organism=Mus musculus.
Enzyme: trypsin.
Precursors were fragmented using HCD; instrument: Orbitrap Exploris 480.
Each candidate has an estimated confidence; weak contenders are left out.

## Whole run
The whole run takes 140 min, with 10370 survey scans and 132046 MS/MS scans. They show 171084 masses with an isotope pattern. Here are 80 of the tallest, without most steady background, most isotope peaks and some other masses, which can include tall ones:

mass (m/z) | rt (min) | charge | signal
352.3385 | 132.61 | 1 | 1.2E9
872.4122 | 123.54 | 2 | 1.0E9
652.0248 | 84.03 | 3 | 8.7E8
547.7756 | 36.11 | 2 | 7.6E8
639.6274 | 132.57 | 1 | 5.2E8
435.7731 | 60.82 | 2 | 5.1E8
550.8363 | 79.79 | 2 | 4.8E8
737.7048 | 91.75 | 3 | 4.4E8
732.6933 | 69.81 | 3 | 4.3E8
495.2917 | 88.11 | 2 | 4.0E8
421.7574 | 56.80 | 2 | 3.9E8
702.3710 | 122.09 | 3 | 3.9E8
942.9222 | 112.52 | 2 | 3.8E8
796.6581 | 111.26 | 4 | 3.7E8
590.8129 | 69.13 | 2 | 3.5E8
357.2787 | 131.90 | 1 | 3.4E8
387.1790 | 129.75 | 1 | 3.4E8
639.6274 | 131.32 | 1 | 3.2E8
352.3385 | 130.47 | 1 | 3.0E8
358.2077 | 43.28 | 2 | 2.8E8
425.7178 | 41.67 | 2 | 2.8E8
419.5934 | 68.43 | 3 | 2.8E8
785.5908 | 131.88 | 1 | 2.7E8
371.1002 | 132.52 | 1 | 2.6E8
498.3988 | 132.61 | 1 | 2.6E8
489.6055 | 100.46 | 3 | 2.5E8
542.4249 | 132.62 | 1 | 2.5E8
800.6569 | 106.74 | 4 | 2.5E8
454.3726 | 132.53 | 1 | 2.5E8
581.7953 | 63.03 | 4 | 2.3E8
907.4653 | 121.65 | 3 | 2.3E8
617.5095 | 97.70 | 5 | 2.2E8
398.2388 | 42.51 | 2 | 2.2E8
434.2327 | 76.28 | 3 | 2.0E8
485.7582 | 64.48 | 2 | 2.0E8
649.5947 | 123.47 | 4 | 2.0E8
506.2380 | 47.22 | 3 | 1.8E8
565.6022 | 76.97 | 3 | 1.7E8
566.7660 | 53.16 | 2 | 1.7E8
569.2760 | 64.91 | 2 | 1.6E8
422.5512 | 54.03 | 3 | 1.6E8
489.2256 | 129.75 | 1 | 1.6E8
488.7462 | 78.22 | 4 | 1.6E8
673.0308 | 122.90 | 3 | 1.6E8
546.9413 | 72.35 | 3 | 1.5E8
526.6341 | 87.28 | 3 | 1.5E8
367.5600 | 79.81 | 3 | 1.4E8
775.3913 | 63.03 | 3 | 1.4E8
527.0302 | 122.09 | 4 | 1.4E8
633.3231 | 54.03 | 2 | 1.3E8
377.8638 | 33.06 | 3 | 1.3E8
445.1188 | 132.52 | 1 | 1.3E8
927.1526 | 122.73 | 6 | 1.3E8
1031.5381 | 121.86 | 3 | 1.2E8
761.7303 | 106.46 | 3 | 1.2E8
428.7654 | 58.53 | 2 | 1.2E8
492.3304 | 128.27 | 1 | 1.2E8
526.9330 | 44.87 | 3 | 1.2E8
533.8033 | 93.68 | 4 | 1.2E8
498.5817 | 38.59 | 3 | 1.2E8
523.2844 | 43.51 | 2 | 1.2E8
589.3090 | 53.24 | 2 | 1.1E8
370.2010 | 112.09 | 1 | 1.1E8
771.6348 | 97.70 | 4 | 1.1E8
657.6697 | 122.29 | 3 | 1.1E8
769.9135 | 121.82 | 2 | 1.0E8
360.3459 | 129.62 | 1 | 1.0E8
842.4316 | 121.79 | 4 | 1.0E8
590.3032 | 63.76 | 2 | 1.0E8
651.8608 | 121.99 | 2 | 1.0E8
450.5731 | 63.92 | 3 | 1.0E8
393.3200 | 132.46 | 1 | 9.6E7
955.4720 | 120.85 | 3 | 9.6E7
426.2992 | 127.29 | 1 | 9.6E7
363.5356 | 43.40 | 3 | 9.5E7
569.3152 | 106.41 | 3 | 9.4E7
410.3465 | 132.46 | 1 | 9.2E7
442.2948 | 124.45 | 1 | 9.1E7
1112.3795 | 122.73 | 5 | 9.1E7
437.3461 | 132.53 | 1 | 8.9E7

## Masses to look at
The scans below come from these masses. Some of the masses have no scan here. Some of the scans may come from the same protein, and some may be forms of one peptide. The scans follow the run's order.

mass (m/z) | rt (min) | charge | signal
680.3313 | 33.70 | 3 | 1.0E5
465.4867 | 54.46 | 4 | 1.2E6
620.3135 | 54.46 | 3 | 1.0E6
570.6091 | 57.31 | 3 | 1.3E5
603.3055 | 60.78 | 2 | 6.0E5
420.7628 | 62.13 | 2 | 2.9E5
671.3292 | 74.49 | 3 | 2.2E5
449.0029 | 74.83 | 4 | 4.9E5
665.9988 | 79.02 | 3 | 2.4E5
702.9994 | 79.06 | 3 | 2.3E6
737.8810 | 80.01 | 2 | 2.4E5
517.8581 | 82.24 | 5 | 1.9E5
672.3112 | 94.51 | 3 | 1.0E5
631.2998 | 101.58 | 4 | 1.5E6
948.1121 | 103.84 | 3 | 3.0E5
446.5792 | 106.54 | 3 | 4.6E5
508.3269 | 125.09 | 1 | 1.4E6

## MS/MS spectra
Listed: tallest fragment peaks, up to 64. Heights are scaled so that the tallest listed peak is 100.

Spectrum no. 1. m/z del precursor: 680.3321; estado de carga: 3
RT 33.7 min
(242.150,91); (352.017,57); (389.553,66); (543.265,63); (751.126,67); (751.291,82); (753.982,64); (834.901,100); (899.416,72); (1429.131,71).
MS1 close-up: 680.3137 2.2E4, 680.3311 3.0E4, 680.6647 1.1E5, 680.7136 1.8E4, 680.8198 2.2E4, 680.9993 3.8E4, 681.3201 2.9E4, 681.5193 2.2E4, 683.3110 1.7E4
Assignments: none made
Proposed sequence: no confident match

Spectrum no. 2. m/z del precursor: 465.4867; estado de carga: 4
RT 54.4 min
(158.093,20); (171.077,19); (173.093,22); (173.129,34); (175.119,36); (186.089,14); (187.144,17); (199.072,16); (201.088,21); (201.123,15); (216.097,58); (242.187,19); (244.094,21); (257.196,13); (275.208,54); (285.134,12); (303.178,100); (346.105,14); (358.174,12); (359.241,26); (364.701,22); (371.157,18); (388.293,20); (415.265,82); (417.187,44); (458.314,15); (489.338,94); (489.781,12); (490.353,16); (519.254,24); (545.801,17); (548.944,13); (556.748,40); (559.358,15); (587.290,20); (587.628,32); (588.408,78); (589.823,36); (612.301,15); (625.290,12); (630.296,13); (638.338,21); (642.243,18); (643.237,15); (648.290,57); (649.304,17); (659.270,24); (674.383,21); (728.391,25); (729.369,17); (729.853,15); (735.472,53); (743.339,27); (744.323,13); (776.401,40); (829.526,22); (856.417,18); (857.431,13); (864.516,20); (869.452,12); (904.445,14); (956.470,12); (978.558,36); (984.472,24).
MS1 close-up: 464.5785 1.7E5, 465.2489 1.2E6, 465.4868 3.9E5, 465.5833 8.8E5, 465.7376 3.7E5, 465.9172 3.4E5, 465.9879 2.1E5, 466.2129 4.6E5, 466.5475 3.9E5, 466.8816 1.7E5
Assignments:
| m/z | ion |
|---|---|
| 175.119 | y1 |
| 303.178 | y2 |
| 519.254 | y4 |
| 648.290 | y5 |
| 776.401 | y6 |
| 904.445 | y7 |
| 548.944 | y13^3+ |
| 587.290 | y14^3+ |
| 158.093 | y1-NH3 |
| 630.296 | y5-H2O |
| 587.628 | y14^3+ iso1 |
Proposed sequence: VDDLNREIQKETDQR
P(correct): 99%
Further peaks fit a co-eluting peptide: TNAENEFVTIKK [z=3] - b2 216.097, y2 275.208, y3 388.293, y4 489.338, y5 588.408, y6 735.472, y7 864.516, y8 978.558

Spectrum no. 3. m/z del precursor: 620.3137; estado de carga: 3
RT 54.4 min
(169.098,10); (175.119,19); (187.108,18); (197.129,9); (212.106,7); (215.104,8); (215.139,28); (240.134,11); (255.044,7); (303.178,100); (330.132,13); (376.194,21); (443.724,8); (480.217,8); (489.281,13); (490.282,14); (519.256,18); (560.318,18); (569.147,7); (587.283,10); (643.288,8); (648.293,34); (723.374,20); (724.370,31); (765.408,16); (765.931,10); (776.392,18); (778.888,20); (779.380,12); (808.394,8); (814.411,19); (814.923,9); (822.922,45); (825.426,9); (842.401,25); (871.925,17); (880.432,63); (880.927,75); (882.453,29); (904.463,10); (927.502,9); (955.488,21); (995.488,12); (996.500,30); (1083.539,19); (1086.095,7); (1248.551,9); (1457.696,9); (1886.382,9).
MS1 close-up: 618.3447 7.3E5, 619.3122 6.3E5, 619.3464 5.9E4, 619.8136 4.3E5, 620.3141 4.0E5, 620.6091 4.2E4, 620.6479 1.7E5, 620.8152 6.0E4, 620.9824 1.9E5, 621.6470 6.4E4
The same neutral mass as scan 2, at another charge and at about the same time. Shared peaks include that scan's y1, y2, y4, y5, y6 and y7.
Assignments:
| m/z | ion |
|---|---|
| 175.119 | y1 |
| 303.178 | y2 |
| 519.256 | y4 |
| 648.293 | y5 |
| 776.392 | y6 |
| 904.463 | y7 |
| 765.408 | y12^2+ |
| 822.922 | y13^2+ |
| 880.432 | y14^2+ |
| 215.104 | b2 |
| 330.132 | b3 |
| 842.401 | b7 |
| 955.488 | b8 |
| 1083.539 | b9 |
| 778.888 | b13^2+ |
| 443.724 | y7-H2O^2+ |
| 814.411 | y13-NH3^2+ |
| 871.925 | y14-NH3^2+ |
| 187.108 | a2 |
| 880.927 | y14^2+ iso1 |
Proposed sequence: VDDLNREIQKETDQR
P(correct): 99%
Further peaks fit a co-eluting peptide: ELNGTYAISGGR [z=2] - y4 376.194, y5 489.281, y6 560.318, y10 995.488

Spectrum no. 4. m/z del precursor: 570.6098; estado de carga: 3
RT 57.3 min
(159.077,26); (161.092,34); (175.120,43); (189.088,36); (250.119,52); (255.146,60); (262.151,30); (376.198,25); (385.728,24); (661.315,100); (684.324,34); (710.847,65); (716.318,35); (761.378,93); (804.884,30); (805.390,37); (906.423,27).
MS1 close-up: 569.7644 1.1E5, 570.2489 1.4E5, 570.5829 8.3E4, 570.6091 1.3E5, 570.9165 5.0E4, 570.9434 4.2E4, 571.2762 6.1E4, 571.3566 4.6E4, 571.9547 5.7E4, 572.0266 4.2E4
Assignments:
| m/z | ion |
|---|---|
| 175.120 | y1 |
| 262.151 | y2 |
| 710.847 | y12^2+ |
| 761.378 | y13^2+ |
| 804.884 | y14^2+ |
| 189.088 | b2 |
| 661.315 | b7 |
| 716.318 | b13-NH3^2+ |
| 161.092 | a2 |
| 159.077 | int(SA) |
| 805.390 | y14^2+ iso1 |
Proposed sequence: TSTVNSAREELMESR
P(correct): 80%
Alternative assignments: another sequence or form 20%

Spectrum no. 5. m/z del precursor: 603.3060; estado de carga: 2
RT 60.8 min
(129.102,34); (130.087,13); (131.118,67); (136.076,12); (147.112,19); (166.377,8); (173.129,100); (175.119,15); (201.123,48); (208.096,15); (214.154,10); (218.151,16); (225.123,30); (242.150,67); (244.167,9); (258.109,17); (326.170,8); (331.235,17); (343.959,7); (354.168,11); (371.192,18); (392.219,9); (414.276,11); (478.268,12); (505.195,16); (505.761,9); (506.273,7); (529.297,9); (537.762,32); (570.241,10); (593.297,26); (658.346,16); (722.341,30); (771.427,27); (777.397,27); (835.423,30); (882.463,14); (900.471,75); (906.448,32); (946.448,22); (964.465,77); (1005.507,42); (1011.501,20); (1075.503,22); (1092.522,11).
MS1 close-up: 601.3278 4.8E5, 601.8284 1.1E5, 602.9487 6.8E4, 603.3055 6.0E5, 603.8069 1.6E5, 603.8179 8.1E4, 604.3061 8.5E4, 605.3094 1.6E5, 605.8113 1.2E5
Assignments:
| m/z | ion |
|---|---|
| 147.112 | y1 |
| 218.151 | y2 |
| 331.235 | y3 |
| 478.268 | y4 |
| 593.297 | y5 |
| 722.341 | y6 |
| 835.423 | y7 |
| 964.465 | y8 |
| 1092.522 | y9 |
| 242.150 | b2 |
| 371.192 | b3 |
| 129.102 | y1-H2O |
| 130.087 | y1-NH3 |
| 201.123 | y2-NH3 |
| 529.297 | y5-CH4SO |
| 771.427 | y7-CH4SO |
| 900.471 | y8-CH4SO |
| 946.448 | y8-H2O |
| 1075.503 | y9-NH3 |
| 537.762 | y9-H2O^2+ |
| 225.123 | b2-NH3 |
| 354.168 | b3-NH3 |
| 214.154 | a2 |
| 258.109 | int(QE) |
| 505.195 | int(LEDM(ox)) |
Proposed sequence: IQELEDM(ox)LAK
P(correct): 99%

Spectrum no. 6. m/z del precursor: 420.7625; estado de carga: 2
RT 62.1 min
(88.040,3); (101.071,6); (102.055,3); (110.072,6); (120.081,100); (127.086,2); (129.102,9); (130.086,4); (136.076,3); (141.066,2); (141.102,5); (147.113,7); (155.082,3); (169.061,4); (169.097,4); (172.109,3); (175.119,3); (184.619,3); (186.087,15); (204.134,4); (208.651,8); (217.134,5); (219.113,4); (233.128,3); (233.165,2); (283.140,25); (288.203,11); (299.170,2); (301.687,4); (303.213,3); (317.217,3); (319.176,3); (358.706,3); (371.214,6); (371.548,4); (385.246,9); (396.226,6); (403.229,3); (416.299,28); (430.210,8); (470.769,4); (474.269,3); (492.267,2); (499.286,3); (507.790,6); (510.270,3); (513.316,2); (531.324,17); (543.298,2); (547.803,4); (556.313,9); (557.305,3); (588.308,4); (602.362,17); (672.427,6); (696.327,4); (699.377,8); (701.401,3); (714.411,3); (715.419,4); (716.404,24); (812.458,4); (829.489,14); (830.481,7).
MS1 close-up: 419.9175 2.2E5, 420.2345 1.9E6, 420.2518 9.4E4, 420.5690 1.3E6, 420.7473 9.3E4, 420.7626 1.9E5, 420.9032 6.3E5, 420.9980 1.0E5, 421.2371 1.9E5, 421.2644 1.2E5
Assignments:
| m/z | ion |
|---|---|
| 147.113 | y1 |
| 204.134 | y2 |
| 317.217 | y3 |
| 672.427 | y6 |
| 385.246 | y7^2+ |
| 169.097 | b2 |
| 129.102 | y1-H2O |
| 130.086 | y1-NH3 |
| 141.102 | a2 |
| 102.055 | E immonium |
Proposed sequence: APEIIIGK
P(correct): 75%
Alternative assignments: another sequence or form 25%
Further peaks fit a co-eluting peptide: FPGQLNADLRK [z=3] - y2 303.213, y3 416.299, b4 430.210, y4 531.324, y5 602.362, y6 716.404, y7 829.489

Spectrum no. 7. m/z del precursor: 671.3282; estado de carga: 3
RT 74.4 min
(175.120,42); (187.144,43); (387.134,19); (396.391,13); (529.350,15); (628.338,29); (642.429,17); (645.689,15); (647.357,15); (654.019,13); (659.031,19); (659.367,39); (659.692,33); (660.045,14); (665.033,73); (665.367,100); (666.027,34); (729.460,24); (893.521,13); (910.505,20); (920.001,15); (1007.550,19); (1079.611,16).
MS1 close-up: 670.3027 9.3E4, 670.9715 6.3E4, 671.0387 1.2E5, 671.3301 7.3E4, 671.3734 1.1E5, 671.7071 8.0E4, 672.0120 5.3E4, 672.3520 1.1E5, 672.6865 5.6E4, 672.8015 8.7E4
Assignments:
| m/z | ion |
|---|---|
| 175.120 | y1 |
| 529.350 | y4 |
| 642.429 | y5 |
| 729.460 | y6 |
| 1007.550 | y8 |
| 647.357 | y11^2+ |
| 387.134 | b3-NH3 |
Proposed sequence: QQM(ox)AEDSKADYSLILQR
P(correct): 90%

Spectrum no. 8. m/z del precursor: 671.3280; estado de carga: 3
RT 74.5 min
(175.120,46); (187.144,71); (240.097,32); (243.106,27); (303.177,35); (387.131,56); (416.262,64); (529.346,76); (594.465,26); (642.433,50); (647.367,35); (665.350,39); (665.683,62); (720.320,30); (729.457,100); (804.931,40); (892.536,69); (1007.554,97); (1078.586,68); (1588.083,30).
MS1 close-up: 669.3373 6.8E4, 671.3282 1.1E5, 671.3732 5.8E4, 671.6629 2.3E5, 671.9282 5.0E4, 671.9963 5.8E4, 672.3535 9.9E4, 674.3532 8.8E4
Same precursor as scan 7 and at about the same time. The peaks in common include that scan's y1, y4, y5, y6, y8 and y11^2+.
Assignments:
| m/z | ion |
|---|---|
| 175.120 | y1 |
| 303.177 | y2 |
| 416.262 | y3 |
| 529.346 | y4 |
| 642.433 | y5 |
| 729.457 | y6 |
| 892.536 | y7 |
| 1007.554 | y8 |
| 1078.586 | y9 |
| 647.367 | y11^2+ |
| 804.931 | y14^2+ |
| 240.097 | b2-NH3 |
| 387.131 | b3-NH3 |
Proposed sequence: QQM(ox)AEDSKADYSLILQR
P(correct): 99%

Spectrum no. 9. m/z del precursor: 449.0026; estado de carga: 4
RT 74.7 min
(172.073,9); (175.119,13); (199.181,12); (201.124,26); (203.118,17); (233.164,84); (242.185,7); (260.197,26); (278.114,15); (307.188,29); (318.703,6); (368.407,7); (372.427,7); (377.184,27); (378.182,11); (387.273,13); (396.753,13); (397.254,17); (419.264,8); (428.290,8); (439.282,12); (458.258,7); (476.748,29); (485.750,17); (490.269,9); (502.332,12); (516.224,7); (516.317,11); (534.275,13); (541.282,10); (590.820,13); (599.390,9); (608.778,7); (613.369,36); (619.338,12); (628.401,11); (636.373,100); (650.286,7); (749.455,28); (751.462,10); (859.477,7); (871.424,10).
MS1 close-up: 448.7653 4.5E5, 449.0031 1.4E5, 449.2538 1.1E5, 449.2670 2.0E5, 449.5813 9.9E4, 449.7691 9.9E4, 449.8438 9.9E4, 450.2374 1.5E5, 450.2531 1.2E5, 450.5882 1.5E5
Assignments:
| m/z | ion |
|---|---|
| 175.119 | y1 |
| 387.273 | y3 |
| 516.317 | y4 |
| 613.369 | y5 |
| 307.188 | y5^2+ |
| 871.424 | b7 |
| 485.750 | b8^2+ |
| 534.275 | b9^2+ |
| 590.820 | b10^2+ |
| 476.748 | b8-H2O^2+ |
Proposed sequence: RQAEEEKVPLPELVR
P(correct): 99%

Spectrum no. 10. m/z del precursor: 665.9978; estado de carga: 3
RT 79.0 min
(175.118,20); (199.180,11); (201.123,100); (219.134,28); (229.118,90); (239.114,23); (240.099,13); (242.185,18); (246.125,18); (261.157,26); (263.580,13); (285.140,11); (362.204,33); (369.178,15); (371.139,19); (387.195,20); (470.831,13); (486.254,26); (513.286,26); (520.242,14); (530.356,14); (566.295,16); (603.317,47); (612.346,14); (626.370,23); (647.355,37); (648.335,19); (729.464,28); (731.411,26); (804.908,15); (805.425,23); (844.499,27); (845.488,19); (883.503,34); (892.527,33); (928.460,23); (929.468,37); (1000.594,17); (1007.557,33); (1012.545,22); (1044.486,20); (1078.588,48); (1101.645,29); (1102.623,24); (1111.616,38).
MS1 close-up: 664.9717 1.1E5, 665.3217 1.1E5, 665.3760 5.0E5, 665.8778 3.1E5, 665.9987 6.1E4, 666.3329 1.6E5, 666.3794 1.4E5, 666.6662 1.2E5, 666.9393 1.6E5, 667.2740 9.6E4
Against scan 8, this peptide measures about 15.99 Da lighter. The peaks in common include that scan's y1, y6, y7, y8, y9 and y11^2+.
Assignments:
| m/z | ion |
|---|---|
| 175.118 | y1 |
| 729.464 | y6 |
| 892.527 | y7 |
| 1007.557 | y8 |
| 1078.588 | y9 |
| 647.355 | y11^2+ |
| 804.908 | y14^2+ |
| 239.114 | b2-H2O |
| 240.099 | b2-NH3 |
| 371.139 | b3-NH3 |
Proposed sequence: QQMAEDSKADYSLILQR
P(correct): 90%

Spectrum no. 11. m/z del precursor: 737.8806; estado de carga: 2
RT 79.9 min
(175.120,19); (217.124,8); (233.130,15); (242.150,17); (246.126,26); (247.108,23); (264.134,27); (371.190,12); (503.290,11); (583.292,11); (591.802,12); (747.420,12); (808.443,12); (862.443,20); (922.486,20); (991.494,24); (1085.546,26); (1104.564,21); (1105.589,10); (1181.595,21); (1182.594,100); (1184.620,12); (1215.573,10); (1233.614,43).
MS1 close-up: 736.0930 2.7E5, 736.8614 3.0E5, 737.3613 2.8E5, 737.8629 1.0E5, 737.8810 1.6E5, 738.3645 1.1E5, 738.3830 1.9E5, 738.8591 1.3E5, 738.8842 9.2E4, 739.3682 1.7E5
Relative to scan 5, the neutral mass is about 269.15 Da heavier. Recurring here: that scan's b2 and b3. Moved by the same mass: that scan's y4 to 747.420 (y6 here), y5 to 862.443 (y7 here), y6 to 991.494 (y8 here), y7 to 1104.564 (y9 here), y8 to 1233.614 (y10 here).
Assignments:
| m/z | ion |
|---|---|
| 175.120 | y1 |
| 503.290 | y4 |
| 747.420 | y6 |
| 862.443 | y7 |
| 991.494 | y8 |
| 1104.564 | y9 |
| 1233.614 | y10 |
| 242.150 | b2 |
| 371.190 | b3 |
Proposed sequence: IQELEDMLAKER
P(correct): 99%

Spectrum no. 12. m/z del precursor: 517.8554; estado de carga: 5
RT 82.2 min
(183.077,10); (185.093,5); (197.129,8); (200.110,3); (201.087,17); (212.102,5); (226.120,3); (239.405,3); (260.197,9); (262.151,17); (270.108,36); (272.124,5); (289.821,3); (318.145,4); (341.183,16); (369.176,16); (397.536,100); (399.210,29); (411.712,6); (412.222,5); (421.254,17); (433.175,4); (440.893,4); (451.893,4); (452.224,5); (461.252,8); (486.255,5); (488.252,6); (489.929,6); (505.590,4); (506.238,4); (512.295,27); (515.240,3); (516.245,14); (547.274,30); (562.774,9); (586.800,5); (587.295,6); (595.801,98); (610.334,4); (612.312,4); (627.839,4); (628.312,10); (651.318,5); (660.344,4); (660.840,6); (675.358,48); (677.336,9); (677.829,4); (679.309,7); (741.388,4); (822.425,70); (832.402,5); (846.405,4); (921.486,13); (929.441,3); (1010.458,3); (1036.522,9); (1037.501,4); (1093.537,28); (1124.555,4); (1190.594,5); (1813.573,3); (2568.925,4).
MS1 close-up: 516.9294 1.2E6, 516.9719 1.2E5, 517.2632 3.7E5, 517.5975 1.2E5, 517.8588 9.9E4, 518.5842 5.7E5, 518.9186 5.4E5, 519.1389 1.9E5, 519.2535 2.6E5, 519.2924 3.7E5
Assignments:
| m/z | ion |
|---|---|
| 262.151 | y2 |
| 399.210 | y3 |
| 200.110 | y3^2+ |
| 512.295 | y4 |
| 486.255 | y9^2+ |
| 1037.501 | b20^2+ |
| 506.238 | y10-NH3^2+ |
| 846.405 | y16-NH3^2+ |
Proposed sequence: YLLEGTAETHELAEGSSADVLHSR
P(correct): 60%
Alternative assignments: another sequence or form 40%

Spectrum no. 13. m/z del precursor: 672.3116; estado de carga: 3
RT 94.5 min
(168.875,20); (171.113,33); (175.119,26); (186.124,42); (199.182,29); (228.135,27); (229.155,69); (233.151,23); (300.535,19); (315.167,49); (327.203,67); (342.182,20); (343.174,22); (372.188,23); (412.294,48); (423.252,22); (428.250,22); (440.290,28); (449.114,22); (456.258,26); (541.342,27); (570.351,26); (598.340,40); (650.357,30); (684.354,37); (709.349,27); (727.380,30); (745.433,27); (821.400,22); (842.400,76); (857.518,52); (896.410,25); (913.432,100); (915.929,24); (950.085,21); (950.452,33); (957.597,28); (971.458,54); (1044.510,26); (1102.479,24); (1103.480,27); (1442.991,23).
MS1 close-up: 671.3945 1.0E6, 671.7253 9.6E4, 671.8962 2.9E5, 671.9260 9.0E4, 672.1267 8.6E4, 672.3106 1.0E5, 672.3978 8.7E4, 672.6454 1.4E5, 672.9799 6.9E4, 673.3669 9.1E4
Assignments:
| m/z | ion |
|---|---|
| 175.119 | y1 |
| 598.340 | y4 |
| 727.380 | y5 |
| 842.400 | y6 |
| 971.458 | y7 |
| 1102.479 | y8 |
| 343.174 | b3 |
| 456.258 | b4 |
| 684.354 | b6 |
| 913.432 | b8 |
| 896.410 | b8-NH3 |
| 1103.480 | y8 iso1 |
Proposed sequence: RGEIIDNDMEDEFYLR
P(correct): 99%

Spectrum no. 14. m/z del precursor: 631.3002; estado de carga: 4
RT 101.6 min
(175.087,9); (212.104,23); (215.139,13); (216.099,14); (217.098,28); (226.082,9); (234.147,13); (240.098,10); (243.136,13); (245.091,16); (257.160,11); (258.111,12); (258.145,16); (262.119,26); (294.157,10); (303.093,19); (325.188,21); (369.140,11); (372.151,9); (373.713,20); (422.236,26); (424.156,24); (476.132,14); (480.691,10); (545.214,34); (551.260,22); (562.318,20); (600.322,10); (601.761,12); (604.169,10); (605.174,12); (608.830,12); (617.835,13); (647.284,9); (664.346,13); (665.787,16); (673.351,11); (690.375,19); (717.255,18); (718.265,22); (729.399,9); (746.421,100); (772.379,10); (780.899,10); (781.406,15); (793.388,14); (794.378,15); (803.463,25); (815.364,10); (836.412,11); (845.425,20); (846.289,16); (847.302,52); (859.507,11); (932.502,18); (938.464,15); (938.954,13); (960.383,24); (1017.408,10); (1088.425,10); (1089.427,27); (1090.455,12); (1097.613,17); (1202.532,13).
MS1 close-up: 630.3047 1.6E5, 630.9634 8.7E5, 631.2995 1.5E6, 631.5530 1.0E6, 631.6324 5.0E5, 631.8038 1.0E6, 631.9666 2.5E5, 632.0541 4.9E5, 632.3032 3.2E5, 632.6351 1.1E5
Assignments:
| m/z | ion |
|---|---|
| 422.236 | y3 |
| 325.188 | y5^2+ |
| 746.421 | y6 |
| 373.713 | y6^2+ |
| 859.507 | y7 |
| 1097.613 | y9 |
| 617.835 | y10^2+ |
| 780.899 | y12^2+ |
| 845.425 | y13^2+ |
| 938.464 | y14^2+ |
| 262.119 | b2 |
| 647.284 | b5 |
| 257.160 | y2-H2O |
| 258.145 | y2-NH3 |
| 729.399 | y6-NH3 |
| 608.830 | y10-H2O^2+ |
| 690.375 | y11-H2O^2+ |
| 836.412 | y13-H2O^2+ |
| 245.091 | b2-NH3 |
| 372.151 | int(NQE) |
| 781.406 | y12^2+ iso1 |
Proposed sequence: FNQEQWEYYHTHIPNIFQK
P(correct): 99%

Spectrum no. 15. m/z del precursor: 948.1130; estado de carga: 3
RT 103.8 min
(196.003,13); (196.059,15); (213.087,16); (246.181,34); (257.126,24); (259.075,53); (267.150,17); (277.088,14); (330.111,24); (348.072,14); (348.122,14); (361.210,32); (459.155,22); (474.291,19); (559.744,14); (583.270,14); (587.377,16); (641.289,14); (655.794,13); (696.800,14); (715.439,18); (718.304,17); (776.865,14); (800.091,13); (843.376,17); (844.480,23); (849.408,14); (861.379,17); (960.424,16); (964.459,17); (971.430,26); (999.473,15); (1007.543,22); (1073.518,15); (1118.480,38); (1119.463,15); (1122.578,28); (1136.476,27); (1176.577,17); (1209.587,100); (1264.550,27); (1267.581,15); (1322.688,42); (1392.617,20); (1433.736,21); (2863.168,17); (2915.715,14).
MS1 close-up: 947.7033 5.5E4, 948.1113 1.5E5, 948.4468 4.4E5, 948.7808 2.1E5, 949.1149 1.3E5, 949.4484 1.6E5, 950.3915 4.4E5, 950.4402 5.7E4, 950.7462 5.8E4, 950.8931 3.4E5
Assignments:
| m/z | ion |
|---|---|
| 246.181 | y2 |
| 361.210 | y3 |
| 474.291 | y4 |
| 587.377 | y5 |
| 715.439 | y6 |
| 844.480 | y7 |
| 1007.543 | y8 |
| 1122.578 | y9 |
| 1209.587 | y10 |
| 1322.688 | y11 |
| 277.088 | b2 |
| 348.122 | b3 |
| 861.379 | b7 |
| 1136.476 | b9 |
| 1264.550 | b10 |
| 696.800 | b11^2+ |
| 1433.736 | y12-NH3 |
| 213.087 | b2-CH4SO |
| 259.075 | b2-H2O |
| 330.111 | b3-H2O |
| 459.155 | b4-H2O |
| 843.376 | b7-H2O |
| 971.430 | b8-H2O |
| 1118.480 | b9-H2O |
| 1119.463 | b9-NH3 |
| 559.744 | b9-H2O^2+ |
| 257.126 | int(QQ) |
Proposed sequence: EM(ox)AEIRDQM(ox)QQQLSDYEQLLDVK
P(correct): 99%

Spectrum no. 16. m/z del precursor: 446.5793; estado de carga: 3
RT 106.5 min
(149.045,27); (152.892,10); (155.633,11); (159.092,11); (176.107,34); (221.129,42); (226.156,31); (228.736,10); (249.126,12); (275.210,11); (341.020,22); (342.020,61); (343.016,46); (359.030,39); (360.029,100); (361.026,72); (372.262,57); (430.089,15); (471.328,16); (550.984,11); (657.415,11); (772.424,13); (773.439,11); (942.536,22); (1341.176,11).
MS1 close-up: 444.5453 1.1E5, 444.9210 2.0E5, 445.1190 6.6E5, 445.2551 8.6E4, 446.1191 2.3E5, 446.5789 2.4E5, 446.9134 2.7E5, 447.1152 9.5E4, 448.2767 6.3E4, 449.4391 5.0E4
Assignments:
| m/z | ion |
|---|---|
| 275.210 | y2 |
| 372.262 | y3 |
| 471.328 | y4 |
| 657.415 | y5 |
| 772.424 | y6 |
| 942.536 | y8 |
| 249.126 | b2 |
| 221.129 | a2 |
| 159.092 | W immonium |
Proposed sequence: FTFGLDWVPKK
P(correct): 99%

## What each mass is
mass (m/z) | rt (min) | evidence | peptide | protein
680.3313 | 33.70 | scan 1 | not assigned | -
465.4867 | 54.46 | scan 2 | VDDLNREIQKETDQR | Fnbp1
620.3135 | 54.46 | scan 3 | VDDLNREIQKETDQR | Fnbp1
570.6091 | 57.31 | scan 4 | TSTVNSAREELMESR (uncertain) | Lmnb1, if the peptide is right
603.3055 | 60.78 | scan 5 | IQELEDM(ox)LAK | Lmnb1
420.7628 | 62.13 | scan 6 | APEIIIGK (uncertain) | Prp4k, if the peptide is right
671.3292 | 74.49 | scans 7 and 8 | QQM(ox)AEDSKADYSLILQR | Fnbp1
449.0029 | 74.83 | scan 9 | RQAEEEKVPLPELVR | Usp5
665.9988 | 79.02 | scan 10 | QQMAEDSKADYSLILQR | Fnbp1
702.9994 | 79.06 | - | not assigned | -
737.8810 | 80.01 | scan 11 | IQELEDMLAKER | Lmnb1
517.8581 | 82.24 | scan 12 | YLLEGTAETHELAEGSSADVLHSR (uncertain) | Vps13c, if the peptide is right
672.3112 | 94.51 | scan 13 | RGEIIDNDMEDEFYLR | Ctnnbl1
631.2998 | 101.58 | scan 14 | FNQEQWEYYHTHIPNIFQK | Fnbp1
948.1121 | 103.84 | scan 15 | EM(ox)AEIRDQM(ox)QQQLSDYEQLLDVK | Lmnb1
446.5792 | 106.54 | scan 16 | FTFGLDWVPKK | Usp5
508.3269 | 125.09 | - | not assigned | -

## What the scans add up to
- Scans 2, 3, 7, 8, 10 and 14: 3 peptides of Formin-binding protein 1 (Fnbp1, Q80TY0). These scans cover residues 180-215 and 417-431 of its 616 residues.
- Scans 5, 11 and 15: 3 peptides of Lamin-B1 (Lmnb1, P14733). These scans cover residues 322-333 and 346-368 of its 588 residues. Scan 4 may belong here too.
- Scans 9 and 16: 2 peptides of Ubiquitin carboxyl-terminal hydrolase 5 (Usp5, P56399). These scans cover residues 510-524 and 576-586 of its 858 residues.